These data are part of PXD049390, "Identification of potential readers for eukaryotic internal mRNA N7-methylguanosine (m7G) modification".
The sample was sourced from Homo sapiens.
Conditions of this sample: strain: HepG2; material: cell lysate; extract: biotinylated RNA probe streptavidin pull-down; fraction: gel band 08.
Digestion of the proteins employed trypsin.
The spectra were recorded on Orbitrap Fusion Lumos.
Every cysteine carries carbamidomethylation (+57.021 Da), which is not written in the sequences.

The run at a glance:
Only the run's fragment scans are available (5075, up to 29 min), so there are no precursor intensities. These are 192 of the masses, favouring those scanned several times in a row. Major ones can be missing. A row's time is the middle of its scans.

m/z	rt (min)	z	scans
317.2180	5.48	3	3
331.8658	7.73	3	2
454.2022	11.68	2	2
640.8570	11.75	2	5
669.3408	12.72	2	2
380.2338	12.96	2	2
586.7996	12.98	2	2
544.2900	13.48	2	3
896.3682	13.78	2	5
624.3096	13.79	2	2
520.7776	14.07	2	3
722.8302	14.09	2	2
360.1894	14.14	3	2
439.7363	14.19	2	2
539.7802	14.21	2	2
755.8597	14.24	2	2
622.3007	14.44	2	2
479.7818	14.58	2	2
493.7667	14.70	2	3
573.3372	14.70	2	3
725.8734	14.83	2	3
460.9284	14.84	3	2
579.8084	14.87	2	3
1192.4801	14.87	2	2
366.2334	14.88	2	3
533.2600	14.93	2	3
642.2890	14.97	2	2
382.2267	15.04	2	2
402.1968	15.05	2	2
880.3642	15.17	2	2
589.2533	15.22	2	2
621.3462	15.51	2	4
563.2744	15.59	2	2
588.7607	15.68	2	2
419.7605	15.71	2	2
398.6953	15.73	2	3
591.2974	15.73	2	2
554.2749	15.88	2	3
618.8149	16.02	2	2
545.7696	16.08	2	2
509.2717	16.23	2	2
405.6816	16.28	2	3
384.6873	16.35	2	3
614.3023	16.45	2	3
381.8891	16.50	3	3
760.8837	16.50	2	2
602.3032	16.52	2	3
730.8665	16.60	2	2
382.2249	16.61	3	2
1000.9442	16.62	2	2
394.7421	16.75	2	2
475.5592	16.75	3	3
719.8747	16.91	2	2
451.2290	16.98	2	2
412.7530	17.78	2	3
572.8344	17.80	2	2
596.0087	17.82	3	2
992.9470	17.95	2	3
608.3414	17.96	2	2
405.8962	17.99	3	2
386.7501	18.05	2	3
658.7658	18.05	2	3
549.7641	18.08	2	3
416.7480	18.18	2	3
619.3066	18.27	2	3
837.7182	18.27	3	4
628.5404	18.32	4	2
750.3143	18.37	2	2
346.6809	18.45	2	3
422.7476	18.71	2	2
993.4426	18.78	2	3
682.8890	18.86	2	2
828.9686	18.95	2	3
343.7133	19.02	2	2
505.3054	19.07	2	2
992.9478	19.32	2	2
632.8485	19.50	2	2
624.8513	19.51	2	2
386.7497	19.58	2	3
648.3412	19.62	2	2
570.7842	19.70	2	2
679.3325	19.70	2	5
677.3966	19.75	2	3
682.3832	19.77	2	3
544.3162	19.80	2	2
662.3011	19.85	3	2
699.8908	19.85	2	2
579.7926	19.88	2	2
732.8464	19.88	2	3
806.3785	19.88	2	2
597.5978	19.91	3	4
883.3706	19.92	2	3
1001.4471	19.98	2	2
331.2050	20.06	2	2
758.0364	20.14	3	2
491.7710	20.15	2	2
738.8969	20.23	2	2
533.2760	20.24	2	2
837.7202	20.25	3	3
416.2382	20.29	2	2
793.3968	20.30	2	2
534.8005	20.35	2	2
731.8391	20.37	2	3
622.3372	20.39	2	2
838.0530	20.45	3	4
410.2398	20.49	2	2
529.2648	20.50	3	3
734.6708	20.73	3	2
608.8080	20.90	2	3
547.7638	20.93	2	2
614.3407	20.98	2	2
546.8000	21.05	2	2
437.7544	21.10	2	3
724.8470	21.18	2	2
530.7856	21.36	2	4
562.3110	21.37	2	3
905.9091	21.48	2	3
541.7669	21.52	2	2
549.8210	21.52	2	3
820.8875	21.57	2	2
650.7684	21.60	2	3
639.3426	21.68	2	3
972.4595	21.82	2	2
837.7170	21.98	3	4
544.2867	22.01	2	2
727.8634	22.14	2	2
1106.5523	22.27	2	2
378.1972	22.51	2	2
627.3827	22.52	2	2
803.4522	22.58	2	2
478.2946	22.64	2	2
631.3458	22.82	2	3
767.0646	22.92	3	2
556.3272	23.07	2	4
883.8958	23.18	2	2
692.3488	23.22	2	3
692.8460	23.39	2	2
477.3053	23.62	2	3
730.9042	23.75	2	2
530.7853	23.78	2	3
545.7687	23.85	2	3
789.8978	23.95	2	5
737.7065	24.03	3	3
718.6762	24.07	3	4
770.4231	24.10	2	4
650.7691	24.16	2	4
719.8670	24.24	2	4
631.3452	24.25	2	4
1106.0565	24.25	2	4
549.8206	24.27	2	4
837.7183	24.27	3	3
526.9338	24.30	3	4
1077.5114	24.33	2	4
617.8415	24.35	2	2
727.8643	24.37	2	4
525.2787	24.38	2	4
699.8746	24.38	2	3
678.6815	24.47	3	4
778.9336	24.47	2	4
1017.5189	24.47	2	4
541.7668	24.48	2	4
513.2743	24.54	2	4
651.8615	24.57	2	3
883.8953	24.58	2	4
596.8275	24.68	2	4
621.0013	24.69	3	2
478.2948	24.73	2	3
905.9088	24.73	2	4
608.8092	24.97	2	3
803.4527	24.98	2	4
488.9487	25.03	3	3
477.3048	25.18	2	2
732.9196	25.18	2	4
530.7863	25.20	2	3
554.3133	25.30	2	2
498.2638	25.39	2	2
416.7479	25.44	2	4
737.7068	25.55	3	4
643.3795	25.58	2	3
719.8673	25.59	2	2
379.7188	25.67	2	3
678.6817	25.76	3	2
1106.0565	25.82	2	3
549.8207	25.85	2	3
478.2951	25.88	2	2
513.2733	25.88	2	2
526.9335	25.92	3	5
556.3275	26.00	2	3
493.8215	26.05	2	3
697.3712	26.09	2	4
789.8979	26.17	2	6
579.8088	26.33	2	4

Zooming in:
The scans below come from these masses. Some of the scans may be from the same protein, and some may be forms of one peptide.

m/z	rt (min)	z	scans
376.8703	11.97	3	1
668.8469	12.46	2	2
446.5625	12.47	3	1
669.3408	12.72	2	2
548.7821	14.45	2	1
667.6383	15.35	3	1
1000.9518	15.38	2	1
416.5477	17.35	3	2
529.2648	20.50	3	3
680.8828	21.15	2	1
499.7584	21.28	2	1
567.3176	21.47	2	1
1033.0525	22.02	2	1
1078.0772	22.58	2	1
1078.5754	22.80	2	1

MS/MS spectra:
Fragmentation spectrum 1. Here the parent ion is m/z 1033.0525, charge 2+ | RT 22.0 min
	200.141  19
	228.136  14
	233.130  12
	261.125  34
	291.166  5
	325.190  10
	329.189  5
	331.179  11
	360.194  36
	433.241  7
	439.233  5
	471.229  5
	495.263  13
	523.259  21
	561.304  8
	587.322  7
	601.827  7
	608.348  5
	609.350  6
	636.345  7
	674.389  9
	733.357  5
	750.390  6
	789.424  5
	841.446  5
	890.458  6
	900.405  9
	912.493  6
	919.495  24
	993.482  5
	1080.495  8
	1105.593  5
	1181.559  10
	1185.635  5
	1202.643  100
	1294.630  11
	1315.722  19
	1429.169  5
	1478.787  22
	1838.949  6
Peaks accounted for: 200.141 is a2, 228.136 is b2, 233.130 is PY-CO internal, 261.125 is PY internal, 291.166 is y3, 325.190 is b3, 360.194 is PYV internal, 433.241 is y5, 471.229 is b4-NH3, 523.259 is PYVY internal, 561.304 is y7, 587.322 is b5, 601.827 is y13^2, 636.345 is PYVYI internal, 674.389 is y8, 733.357 is b6-NH3, 750.390 is b6, 789.424 is y9, 890.458 is y10, 919.495 is y18^2, 1105.593 is y12, 1185.635 is y13-NH3, 1202.643 is y13, 1315.722 is y14, 1478.787 is y15
Candidate: NLPYVYIPSKTDLGAAAGSK [99%]
From: H/ACA ribonucleoprotein complex subunit 2 (NHP2, Q9NX24)

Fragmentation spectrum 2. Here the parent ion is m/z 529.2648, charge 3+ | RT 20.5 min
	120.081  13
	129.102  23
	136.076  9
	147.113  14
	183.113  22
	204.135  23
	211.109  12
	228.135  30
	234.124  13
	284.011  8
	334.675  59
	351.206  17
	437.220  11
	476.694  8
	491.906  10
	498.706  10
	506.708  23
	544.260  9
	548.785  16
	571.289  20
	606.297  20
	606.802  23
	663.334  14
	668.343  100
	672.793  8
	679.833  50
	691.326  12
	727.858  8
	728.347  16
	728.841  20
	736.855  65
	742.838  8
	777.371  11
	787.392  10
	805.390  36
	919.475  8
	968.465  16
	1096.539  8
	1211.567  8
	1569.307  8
Peaks accounted for: 120.081 is imm(F), 129.102 is y1-H2O, 136.076 is imm(Y), 147.113 is y1, 204.135 is y2, 211.109 is b2-NH3, 228.135 is b2, 334.675 is y6^2, 351.206 is y3, 548.785 is y9^2, 571.289 is y5, 606.297 is y10^2, 606.802 is y10^2 M+1, 668.343 is y6, 679.833 is y11^2, 728.347 is y12-NH3^2, 736.855 is y12^2, 968.465 is y8
Candidate: INFDKYHPGYFGK [99%]
From: Large ribosomal subunit protein uL15 (RPL27A, P46776)

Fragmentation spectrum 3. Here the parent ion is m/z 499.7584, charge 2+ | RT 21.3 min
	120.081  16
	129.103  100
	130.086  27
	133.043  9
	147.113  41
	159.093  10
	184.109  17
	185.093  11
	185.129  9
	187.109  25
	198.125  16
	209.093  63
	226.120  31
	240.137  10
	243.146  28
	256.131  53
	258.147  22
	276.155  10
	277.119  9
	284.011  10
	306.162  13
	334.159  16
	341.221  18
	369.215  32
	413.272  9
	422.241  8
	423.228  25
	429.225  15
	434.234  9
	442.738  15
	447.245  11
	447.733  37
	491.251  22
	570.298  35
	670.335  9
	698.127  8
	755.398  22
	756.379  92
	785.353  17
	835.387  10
Peaks accounted for: 120.081 is imm(F), 129.103 is y1-H2O, 130.086 is y1-NH3, 147.113 is y1, 159.093 is imm(W), 226.120 is b2-NH3, 243.146 is b2, 258.147 is y2-H2O, 276.155 is y2, 277.119 is FQ(+0.98) internal, 306.162 is WF-CO internal, 334.159 is WF internal, 423.228 is y3, 429.225 is b3, 442.738 is y6^2, 491.251 is precursor-NH3^2, 570.298 is y4, 756.379 is y5, 835.387 is b6-NH3
Candidate: NKWFFQ(+0.98)K [99%]
From: Large ribosomal subunit protein eL27 (RPL27, P61353)

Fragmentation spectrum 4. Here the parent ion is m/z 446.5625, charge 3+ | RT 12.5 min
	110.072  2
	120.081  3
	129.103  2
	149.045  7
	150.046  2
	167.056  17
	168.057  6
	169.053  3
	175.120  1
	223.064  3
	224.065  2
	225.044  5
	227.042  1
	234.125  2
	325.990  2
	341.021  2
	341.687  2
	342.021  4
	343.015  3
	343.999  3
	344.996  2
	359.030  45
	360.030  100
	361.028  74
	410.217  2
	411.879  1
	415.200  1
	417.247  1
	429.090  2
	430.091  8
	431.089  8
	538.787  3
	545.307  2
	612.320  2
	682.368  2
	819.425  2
Peaks accounted for: 110.072 is imm(H), 120.081 is imm(F), 175.120 is y1, 234.125 is a2, 341.687 is y5^2, 410.217 is y6^2, 417.247 is y3, 538.787 is y8^2, 545.307 is y4, 612.320 is y9^2, 682.368 is y5, 819.425 is y6
Candidate: NFKEHHQLQ(+0.98)R [85%]
From: Dehydrogenase/reductase SDR family member 2, mitochondrial (DHRS2, Q13268)

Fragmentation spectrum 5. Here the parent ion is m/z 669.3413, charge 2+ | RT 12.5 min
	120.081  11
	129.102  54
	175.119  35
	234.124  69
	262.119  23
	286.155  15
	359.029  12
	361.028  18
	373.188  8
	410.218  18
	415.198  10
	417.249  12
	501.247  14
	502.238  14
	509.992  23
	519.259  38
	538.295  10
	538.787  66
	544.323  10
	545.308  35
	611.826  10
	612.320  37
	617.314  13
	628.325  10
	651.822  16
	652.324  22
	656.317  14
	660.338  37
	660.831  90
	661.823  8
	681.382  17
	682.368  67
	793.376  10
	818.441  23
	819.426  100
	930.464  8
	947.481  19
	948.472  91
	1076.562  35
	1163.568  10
Same neutral mass as scan 4, in a different charge state and at about the same time. Shared peaks include that scan's y1, y3, y4, y5, y6, y6^2, y8^2 and y9^2.
Peaks accounted for: 120.081 is imm(F), 175.119 is y1, 234.124 is a2, 262.119 is b2, 373.188 is b3-NH3, 410.218 is y6^2, 417.249 is y3, 501.247 is b4-H2O, 502.238 is b4-NH3, 519.259 is b4, 538.787 is y8^2, 545.308 is y4, 612.320 is y9^2, 628.325 is a5, 656.317 is b5, 660.338 is precursor-H2O^2, 660.831 is precursor-NH3^2, 682.368 is y5, 793.376 is b6, 819.426 is y6, 930.464 is y7-H2O, 948.472 is y7, 1076.562 is y8, 1163.568 is b9
Candidate: NFKEHHQLQ(+0.98)R [90%]; or NFKEHHQ(+0.98)LQR [5%]
From: Dehydrogenase/reductase SDR family member 2, mitochondrial (DHRS2, Q13268)

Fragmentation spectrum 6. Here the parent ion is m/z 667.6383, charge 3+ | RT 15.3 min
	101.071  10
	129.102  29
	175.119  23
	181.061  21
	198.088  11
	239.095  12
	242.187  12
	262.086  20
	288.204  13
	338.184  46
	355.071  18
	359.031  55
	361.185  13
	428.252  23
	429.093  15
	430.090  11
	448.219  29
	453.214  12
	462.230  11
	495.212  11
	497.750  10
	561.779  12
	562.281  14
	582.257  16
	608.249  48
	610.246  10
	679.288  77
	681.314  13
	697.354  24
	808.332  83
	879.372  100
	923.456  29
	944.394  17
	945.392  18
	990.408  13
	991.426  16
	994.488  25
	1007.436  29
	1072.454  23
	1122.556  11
Peaks accounted for: 101.071 is imm(Q), 175.119 is y1, 242.187 is b2, 361.185 is y3, 428.252 is b4, 448.219 is y4, 462.230 is b9^2, 495.212 is y9-H2O^2, 497.750 is b10^2, 561.779 is b11^2, 562.281 is b11^2 M+1, 608.249 is y5, 679.288 is y6, 697.354 is b7, 808.332 is y7, 879.372 is y8, 923.456 is b9, 990.408 is y9-NH3, 994.488 is b10, 1007.436 is y9, 1122.556 is b11
Candidate: IKADPDGPEAQAEACSGER [99%]
From: H/ACA ribonucleoprotein complex subunit 2 (NHP2, Q9NX24)

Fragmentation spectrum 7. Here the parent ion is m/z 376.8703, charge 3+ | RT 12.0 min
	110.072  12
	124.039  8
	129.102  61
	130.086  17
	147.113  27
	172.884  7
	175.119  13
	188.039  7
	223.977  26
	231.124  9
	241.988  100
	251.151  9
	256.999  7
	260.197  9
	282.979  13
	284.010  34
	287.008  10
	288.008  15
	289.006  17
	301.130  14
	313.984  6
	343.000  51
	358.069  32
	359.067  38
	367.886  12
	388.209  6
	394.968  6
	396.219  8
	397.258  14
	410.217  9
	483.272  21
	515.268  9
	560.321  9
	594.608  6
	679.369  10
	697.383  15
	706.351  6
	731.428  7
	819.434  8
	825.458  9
Peaks accounted for: 110.072 is imm(H), 129.102 is a2, 130.086 is y1-NH3, 147.113 is y1, 260.197 is y2, 397.258 is y3, 483.272 is y8-CH4SO^2, 515.268 is y8^2, 560.321 is y4, 697.383 is y5
Candidate: VGM(+15.99)KHYHLK [99%]
From: Large ribosomal subunit protein uL15 (RPL27A, P46776)

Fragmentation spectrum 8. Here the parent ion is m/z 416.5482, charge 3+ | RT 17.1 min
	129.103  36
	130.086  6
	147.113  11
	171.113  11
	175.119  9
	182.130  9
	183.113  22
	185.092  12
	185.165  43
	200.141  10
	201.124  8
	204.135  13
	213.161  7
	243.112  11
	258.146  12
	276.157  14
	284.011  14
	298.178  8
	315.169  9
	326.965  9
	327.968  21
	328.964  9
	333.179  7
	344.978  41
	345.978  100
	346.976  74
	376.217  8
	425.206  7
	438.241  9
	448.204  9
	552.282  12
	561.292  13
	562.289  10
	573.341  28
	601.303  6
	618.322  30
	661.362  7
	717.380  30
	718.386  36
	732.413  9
Peaks accounted for: no ion series assigned
Candidate: no reliable match

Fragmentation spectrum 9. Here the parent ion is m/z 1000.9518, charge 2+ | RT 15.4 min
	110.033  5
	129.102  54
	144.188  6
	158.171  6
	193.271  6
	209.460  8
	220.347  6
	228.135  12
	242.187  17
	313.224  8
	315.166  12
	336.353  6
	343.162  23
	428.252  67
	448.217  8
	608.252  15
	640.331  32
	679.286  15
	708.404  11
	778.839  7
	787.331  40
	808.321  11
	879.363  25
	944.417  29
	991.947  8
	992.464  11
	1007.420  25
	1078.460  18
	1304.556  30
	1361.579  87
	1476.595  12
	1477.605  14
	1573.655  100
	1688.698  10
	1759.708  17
The same neutral mass as scan 6, at another charge and at about the same time. Recurring here: scan 6's b2, b4, y4, y5, y6, y7, y8 and y9.
Peaks accounted for: 242.187 is b2, 313.224 is b3, 315.166 is KAD internal, 428.252 is b4, 448.217 is y4, 608.252 is y5, 640.331 is b6, 679.286 is y6, 787.331 is y15^2, 808.321 is y7, 879.363 is y8, 944.417 is y18^2, 991.947 is precursor-H2O^2, 1007.420 is y9, 1078.460 is y10, 1304.556 is y12, 1361.579 is y13, 1476.595 is y14, 1477.605 is y14 M+1, 1573.655 is y15, 1688.698 is y16, 1759.708 is y17
Candidate: IKADPDGPEAQAEACSGER [99%]
From: H/ACA ribonucleoprotein complex subunit 2 (NHP2, Q9NX24)

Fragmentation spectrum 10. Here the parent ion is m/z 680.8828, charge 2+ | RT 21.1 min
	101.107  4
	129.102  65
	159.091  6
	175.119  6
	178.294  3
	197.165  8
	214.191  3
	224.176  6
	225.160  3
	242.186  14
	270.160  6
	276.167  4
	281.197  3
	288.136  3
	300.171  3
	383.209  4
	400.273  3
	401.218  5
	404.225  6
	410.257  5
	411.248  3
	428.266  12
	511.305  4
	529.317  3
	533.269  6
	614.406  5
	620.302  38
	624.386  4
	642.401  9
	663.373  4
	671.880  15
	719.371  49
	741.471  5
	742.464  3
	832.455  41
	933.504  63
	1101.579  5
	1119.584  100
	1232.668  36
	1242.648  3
Peaks accounted for: 101.107 is a1, 159.091 is imm(W), 175.119 is y1, 214.191 is a2, 224.176 is b2-H2O, 225.160 is b2-NH3, 242.186 is b2, 276.167 is y2, 288.136 is WT internal, 300.171 is LW internal, 383.209 is LWT-H2O internal, 400.273 is a3, 401.218 is LWT internal, 404.225 is y3, 410.257 is b3-H2O, 428.266 is b3, 511.305 is b4-H2O, 529.317 is b4, 533.269 is y4, 614.406 is a5, 620.302 is y5, 624.386 is b5-H2O, 642.401 is b5, 671.880 is precursor-H2O^2, 719.371 is y6, 741.471 is b6, 832.455 is y7, 933.504 is y8, 1101.579 is y9-H2O, 1119.584 is y9, 1232.668 is y10
Candidate: KLWTLVSEQTR [99%]
From: Large ribosomal subunit protein uL15 (RPL27A, P46776)

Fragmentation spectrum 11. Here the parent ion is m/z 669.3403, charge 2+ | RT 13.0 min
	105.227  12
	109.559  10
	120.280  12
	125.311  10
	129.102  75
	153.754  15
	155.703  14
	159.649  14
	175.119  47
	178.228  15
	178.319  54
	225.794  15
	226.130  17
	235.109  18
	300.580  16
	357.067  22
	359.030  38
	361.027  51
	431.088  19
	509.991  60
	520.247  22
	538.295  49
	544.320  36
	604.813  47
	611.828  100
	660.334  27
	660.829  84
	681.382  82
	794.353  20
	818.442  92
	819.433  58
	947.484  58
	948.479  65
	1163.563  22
Peaks accounted for: 175.119 is y1, 235.109 is a2, 520.247 is b4, 538.295 is y8^2, 544.320 is y4, 611.828 is y9^2, 660.334 is precursor-H2O^2, 660.829 is precursor-NH3^2, 681.382 is y5, 818.442 is y6, 947.484 is y7, 1163.563 is b9
Candidate: N(+0.98)FKEHHQLQR [99%]
From: Dehydrogenase/reductase SDR family member 2, mitochondrial (DHRS2, Q13268)

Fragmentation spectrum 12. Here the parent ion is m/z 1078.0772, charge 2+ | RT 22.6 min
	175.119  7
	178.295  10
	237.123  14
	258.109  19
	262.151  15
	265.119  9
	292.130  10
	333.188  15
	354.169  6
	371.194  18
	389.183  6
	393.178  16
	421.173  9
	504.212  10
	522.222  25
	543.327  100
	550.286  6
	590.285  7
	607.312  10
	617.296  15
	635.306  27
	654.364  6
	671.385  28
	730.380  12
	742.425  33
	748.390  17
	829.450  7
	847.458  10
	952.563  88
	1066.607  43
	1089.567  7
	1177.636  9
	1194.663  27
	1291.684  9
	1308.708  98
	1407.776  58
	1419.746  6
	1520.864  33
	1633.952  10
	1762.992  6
Peaks accounted for: 175.119 is y1, 237.123 is a2, 258.109 is QE internal, 262.151 is y2, 265.119 is b2, 292.130 is YQ internal, 333.188 is y3, 371.194 is QEL internal, 393.178 is b3, 421.173 is YQE internal, 504.212 is b4-H2O, 522.222 is b4, 543.327 is y5, 607.312 is a5, 617.296 is b5-H2O, 635.306 is b5, 654.364 is y6-NH3, 671.385 is y6, 730.380 is b6-H2O, 742.425 is y7, 748.390 is b6, 829.450 is b7-H2O, 847.458 is b7, 952.563 is y9, 1066.607 is y10, 1089.567 is b9, 1177.636 is y11-NH3, 1194.663 is y11, 1291.684 is y12-NH3, 1308.708 is y12, 1407.776 is y13, 1520.864 is y14, 1633.952 is y15, 1762.992 is y16
Candidate: TYQELLVNQNPIAQPLASR [99%]
From: H/ACA ribonucleoprotein complex subunit 2 (NHP2, Q9NX24)

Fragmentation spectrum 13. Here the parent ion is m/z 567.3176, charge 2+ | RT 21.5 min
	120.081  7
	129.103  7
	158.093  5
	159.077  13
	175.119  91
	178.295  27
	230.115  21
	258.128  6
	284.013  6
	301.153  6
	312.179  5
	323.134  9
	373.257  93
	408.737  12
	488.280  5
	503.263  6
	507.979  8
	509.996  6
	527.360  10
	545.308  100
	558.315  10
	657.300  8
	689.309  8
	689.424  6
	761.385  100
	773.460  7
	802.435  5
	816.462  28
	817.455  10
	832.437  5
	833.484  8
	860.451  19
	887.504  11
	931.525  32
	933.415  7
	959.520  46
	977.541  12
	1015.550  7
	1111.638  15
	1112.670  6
Peaks accounted for: 158.093 is y1-NH3, 159.077 is b2, 175.119 is y1, 230.115 is b3, 301.153 is b4, 312.179 is y5^2, 373.257 is y3, 408.737 is y7-NH3^2, 488.280 is y9^2, 558.315 is precursor-H2O^2, 761.385 is b8, 816.462 is y7-NH3, 833.484 is y7, 860.451 is b9, 887.504 is y8-NH3, 931.525 is a10, 959.520 is b10, 1015.550 is y10-NH3
Candidate: TGAAPIIDVVR with a sodium ion in place of a proton (+21.982 Da) (unlocalised) [90%]
From: Large ribosomal subunit protein uL15 (RPL27A, P46776)

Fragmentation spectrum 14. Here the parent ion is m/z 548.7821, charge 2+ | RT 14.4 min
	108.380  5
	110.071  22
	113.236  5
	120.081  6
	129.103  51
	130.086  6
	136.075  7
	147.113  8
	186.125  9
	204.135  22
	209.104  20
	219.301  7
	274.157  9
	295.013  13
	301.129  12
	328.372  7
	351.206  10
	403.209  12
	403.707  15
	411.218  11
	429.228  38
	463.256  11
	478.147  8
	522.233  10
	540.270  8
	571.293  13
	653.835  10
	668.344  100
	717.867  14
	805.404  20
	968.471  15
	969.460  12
Compared with scan 2, this peptide measures about 489.22 Da lighter. Shared peaks include scan 2's y1, y2, y3, y5, y6 and y8.
Peaks accounted for: 110.071 is imm(H), 120.081 is imm(F), 129.103 is y1-H2O, 130.086 is y1-NH3, 136.075 is imm(Y), 147.113 is y1, 186.125 is y2-H2O, 204.135 is y2, 274.157 is b2-H2O, 351.206 is y3, 403.209 is y7^2, 411.218 is b3-H2O, 429.228 is b3, 540.270 is precursor-NH3^2, 571.293 is y5, 668.344 is y6, 805.404 is y7, 968.471 is y8
Candidate: KYHPGYFGK [99%]
From: Large ribosomal subunit protein uL15 (RPL27A, P46776)

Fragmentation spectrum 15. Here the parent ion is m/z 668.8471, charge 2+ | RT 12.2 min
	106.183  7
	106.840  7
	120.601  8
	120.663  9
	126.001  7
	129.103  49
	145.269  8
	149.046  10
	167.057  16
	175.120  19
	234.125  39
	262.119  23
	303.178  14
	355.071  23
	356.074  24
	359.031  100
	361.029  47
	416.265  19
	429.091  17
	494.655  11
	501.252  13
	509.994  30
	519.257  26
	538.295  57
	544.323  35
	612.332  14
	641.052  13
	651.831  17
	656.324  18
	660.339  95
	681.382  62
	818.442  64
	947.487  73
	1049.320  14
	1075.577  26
Compared with scan 4, this peptide measures about 0.99 Da lighter. The peaks in common include scan 4's y1. Shifted by that mass, divided by the ion's charge: scan 4's y3 to 416.265, y4 to 544.323, y5 to 681.382, y6 to 818.442, y8^2 to 538.295.
Peaks accounted for: 175.120 is y1, 234.125 is a2, 262.119 is b2, 303.178 is y2, 416.265 is y3, 501.252 is b4-H2O, 519.257 is b4, 538.295 is y8^2, 544.323 is y4, 656.324 is b5, 660.339 is precursor-NH3^2, 681.382 is y5, 818.442 is y6, 947.487 is y7, 1075.577 is y8
Candidate: NFKEHHQLQR [99%]
From: Dehydrogenase/reductase SDR family member 2, mitochondrial (DHRS2, Q13268)

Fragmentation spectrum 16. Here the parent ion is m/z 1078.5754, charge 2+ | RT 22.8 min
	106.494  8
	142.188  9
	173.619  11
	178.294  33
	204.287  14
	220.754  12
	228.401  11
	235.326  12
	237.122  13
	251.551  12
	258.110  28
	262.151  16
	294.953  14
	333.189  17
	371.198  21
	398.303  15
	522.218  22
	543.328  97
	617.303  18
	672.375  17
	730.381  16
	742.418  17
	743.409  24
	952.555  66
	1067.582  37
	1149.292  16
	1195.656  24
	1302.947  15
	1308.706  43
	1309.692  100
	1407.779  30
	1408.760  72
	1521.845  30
Relative to scan 12, this peptide measures about 1.00 Da heavier. Recurring here: scan 12's b4, y2, y3, y5, y7 and y9. Shifted by that mass: that scan's y10 to 1067.582, y11 to 1195.656, y12 to 1309.692, y13 to 1408.760, y14 to 1521.845.
Peaks accounted for: 237.122 is a2, 258.110 is QE internal, 262.151 is y2, 333.189 is y3, 522.218 is b4, 543.328 is y5, 617.303 is b5-H2O, 730.381 is b6-H2O, 742.418 is y7, 952.555 is y9, 1067.582 is y10, 1195.656 is y11, 1309.692 is y12, 1408.760 is y13, 1521.845 is y14
Candidate: TYQELLVNQN(+0.98)PIAQPLASR [95%]
From: H/ACA ribonucleoprotein complex subunit 2 (NHP2, Q9NX24)

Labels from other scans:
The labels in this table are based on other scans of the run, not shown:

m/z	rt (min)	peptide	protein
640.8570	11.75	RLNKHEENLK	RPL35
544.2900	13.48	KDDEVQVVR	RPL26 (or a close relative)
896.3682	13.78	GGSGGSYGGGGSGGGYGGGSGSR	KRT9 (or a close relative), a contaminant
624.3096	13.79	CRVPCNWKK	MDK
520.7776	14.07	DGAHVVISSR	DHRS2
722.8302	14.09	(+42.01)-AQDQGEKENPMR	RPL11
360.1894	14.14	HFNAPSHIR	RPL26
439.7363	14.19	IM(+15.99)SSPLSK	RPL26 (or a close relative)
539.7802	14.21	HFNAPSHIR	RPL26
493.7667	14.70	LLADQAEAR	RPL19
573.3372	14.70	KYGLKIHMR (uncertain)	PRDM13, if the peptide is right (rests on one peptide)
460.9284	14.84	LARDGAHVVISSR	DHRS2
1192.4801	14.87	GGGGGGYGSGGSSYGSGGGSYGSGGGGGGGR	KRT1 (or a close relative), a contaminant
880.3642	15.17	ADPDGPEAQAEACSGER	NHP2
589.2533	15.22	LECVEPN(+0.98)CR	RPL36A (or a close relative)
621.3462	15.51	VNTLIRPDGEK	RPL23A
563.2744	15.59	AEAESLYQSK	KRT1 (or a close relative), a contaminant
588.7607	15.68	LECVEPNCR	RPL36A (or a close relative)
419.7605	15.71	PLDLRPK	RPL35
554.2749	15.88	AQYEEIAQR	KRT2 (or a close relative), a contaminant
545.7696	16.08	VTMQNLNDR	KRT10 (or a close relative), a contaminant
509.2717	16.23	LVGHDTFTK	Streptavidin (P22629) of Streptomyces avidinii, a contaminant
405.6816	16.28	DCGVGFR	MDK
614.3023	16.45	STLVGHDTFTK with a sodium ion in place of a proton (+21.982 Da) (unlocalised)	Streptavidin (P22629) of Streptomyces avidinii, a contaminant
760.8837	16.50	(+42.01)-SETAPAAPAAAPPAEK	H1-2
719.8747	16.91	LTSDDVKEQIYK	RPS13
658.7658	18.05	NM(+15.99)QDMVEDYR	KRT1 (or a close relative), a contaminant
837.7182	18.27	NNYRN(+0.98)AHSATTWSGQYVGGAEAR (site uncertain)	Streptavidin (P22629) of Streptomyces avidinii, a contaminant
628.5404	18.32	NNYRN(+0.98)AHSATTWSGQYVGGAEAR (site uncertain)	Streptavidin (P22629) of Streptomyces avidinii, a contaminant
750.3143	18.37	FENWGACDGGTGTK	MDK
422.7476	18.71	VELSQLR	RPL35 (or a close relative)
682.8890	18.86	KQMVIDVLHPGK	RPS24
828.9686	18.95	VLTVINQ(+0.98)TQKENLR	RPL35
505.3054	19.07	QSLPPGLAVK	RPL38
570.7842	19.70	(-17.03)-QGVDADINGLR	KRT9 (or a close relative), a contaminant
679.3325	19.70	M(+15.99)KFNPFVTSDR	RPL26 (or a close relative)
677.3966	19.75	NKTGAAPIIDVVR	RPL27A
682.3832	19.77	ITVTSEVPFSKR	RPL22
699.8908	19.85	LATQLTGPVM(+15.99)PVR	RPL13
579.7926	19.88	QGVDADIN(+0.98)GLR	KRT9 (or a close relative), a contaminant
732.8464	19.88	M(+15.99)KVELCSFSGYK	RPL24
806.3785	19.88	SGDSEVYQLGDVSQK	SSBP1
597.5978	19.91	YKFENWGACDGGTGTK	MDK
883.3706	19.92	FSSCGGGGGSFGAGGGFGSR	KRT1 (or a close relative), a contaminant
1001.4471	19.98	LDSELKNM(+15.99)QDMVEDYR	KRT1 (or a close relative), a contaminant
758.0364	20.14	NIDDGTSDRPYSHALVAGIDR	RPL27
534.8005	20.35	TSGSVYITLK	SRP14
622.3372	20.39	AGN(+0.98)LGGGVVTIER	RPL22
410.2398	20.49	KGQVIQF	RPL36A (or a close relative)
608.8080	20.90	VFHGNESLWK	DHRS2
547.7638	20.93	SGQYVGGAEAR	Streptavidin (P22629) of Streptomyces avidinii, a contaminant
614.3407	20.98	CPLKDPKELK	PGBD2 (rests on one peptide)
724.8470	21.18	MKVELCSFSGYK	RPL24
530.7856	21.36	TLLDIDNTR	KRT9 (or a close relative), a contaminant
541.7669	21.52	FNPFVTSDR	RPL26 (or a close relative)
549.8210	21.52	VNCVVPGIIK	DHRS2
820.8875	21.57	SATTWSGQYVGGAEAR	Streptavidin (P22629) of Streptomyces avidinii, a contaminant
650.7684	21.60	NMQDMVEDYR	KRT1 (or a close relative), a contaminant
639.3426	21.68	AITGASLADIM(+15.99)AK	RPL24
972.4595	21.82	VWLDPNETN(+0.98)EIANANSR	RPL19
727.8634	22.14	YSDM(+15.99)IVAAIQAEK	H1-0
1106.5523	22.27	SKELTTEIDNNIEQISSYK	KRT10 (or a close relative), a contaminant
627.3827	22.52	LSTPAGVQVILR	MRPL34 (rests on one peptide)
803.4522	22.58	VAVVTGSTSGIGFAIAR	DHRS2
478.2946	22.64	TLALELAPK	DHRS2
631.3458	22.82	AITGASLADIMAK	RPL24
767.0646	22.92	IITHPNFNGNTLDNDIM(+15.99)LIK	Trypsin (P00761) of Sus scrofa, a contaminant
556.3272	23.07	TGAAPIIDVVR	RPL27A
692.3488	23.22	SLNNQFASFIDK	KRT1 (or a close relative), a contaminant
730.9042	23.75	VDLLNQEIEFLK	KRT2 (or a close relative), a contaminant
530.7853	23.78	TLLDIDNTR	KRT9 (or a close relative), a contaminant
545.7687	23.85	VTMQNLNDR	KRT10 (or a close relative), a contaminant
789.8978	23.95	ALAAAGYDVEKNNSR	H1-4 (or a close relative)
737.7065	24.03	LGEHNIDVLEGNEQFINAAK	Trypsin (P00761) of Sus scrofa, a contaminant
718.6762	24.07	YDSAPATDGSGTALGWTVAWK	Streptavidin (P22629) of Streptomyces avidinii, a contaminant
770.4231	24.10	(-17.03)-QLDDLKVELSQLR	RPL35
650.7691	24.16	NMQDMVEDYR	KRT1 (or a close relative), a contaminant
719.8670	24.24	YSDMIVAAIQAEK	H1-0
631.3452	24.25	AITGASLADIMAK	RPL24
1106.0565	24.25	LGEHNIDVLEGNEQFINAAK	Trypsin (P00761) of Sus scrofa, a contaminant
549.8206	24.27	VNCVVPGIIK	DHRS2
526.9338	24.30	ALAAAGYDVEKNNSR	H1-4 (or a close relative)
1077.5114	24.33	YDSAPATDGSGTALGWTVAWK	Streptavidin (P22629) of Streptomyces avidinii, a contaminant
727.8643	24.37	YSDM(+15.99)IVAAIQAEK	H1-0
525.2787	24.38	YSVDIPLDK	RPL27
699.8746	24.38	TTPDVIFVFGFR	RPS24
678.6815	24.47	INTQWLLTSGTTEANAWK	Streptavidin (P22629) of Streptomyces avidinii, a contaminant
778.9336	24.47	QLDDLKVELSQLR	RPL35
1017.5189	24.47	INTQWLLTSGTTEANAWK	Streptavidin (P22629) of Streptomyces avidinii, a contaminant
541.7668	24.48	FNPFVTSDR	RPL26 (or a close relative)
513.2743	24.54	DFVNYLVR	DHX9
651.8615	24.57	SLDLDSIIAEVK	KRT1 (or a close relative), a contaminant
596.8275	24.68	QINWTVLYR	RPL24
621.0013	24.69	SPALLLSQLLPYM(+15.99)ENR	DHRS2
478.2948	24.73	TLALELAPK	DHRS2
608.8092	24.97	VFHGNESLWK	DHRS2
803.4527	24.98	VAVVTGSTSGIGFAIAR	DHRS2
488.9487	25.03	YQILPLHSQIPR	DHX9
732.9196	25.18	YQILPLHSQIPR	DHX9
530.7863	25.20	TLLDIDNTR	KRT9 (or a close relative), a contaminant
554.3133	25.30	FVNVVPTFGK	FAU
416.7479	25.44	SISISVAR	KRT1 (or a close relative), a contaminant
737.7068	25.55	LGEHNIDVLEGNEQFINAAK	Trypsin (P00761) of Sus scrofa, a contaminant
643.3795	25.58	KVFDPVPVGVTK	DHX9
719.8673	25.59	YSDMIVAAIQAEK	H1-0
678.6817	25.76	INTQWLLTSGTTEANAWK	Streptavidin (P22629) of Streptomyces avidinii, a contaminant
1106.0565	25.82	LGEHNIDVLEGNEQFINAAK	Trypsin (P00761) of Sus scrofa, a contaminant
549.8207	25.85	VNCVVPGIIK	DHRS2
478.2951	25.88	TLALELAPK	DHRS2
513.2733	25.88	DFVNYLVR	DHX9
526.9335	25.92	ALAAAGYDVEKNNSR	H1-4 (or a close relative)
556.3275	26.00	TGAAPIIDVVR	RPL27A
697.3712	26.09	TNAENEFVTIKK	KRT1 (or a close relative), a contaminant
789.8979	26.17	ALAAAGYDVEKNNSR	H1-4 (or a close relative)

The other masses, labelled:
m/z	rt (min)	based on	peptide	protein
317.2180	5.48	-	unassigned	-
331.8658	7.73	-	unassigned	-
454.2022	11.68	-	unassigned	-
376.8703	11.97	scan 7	VGM(+15.99)KHYHLK	RPL27A
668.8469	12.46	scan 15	NFKEHHQLQR	DHRS2
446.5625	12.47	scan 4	NFKEHHQLQ(+0.98)R	DHRS2
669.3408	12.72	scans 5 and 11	N(+0.98)FKEHHQLQR	DHRS2
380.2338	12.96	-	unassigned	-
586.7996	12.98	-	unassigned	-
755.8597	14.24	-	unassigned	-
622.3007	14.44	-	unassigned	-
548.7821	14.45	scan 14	KYHPGYFGK	RPL27A
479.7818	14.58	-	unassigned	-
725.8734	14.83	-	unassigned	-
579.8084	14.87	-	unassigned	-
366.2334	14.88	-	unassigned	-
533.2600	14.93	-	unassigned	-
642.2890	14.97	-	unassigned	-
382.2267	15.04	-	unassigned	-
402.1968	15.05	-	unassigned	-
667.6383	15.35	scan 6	IKADPDGPEAQAEACSGER	NHP2
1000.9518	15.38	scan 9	IKADPDGPEAQAEACSGER	NHP2
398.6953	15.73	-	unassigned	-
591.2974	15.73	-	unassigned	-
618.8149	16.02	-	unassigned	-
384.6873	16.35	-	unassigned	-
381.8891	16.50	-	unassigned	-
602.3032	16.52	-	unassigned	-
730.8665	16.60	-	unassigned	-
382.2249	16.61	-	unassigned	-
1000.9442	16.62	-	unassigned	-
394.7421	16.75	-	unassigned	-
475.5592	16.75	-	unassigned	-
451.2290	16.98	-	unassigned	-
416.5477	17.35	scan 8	unassigned	-
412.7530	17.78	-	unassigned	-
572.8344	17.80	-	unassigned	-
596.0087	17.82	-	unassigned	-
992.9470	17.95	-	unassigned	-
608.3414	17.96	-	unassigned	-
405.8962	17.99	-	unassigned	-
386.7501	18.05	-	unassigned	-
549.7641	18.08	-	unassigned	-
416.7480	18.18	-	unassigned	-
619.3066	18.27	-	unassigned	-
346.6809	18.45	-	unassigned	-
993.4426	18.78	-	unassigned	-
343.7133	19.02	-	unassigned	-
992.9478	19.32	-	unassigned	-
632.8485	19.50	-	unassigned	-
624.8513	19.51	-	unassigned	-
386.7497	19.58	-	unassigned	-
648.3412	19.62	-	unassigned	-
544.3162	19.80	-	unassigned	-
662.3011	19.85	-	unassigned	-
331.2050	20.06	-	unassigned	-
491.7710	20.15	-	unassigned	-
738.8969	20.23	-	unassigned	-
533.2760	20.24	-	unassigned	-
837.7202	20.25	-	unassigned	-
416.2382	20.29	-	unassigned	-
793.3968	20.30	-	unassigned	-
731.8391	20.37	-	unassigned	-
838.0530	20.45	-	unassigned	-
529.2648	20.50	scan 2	INFDKYHPGYFGK	RPL27A
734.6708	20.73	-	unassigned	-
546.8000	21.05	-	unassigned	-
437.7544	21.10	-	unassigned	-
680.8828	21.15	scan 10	KLWTLVSEQTR	RPL27A
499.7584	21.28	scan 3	NKWFFQ(+0.98)K	RPL27
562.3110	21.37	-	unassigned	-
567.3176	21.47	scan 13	TGAAPIIDVVR + a sodium ion in place of a proton (+21.982 Da) (site open)	RPL27A
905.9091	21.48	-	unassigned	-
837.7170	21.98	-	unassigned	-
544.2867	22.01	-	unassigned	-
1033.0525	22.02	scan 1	NLPYVYIPSKTDLGAAAGSK	NHP2
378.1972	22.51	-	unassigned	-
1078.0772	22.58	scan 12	TYQELLVNQNPIAQPLASR	NHP2
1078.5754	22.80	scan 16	TYQELLVNQN(+0.98)PIAQPLASR	NHP2
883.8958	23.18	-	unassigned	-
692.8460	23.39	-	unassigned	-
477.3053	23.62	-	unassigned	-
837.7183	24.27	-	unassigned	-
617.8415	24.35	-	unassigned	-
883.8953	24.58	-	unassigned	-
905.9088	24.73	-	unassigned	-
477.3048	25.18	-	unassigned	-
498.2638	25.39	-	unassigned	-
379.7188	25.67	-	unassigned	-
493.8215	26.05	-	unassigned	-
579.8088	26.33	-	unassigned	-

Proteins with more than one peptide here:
- Scans 1, 6, 9, 12 and 16: 3 peptides of H/ACA ribonucleoprotein complex subunit 2 (NHP2, Q9NX24). These scans cover residues 4-41 and 102-121 of its 153 residues.
- Scans 2, 7, 10, 13 and 14: 5 peptides of Large ribosomal subunit protein uL15 (RPL27A, P46776). These scans cover residues 43-64, 77-87 and 95-105 of its 148 residues.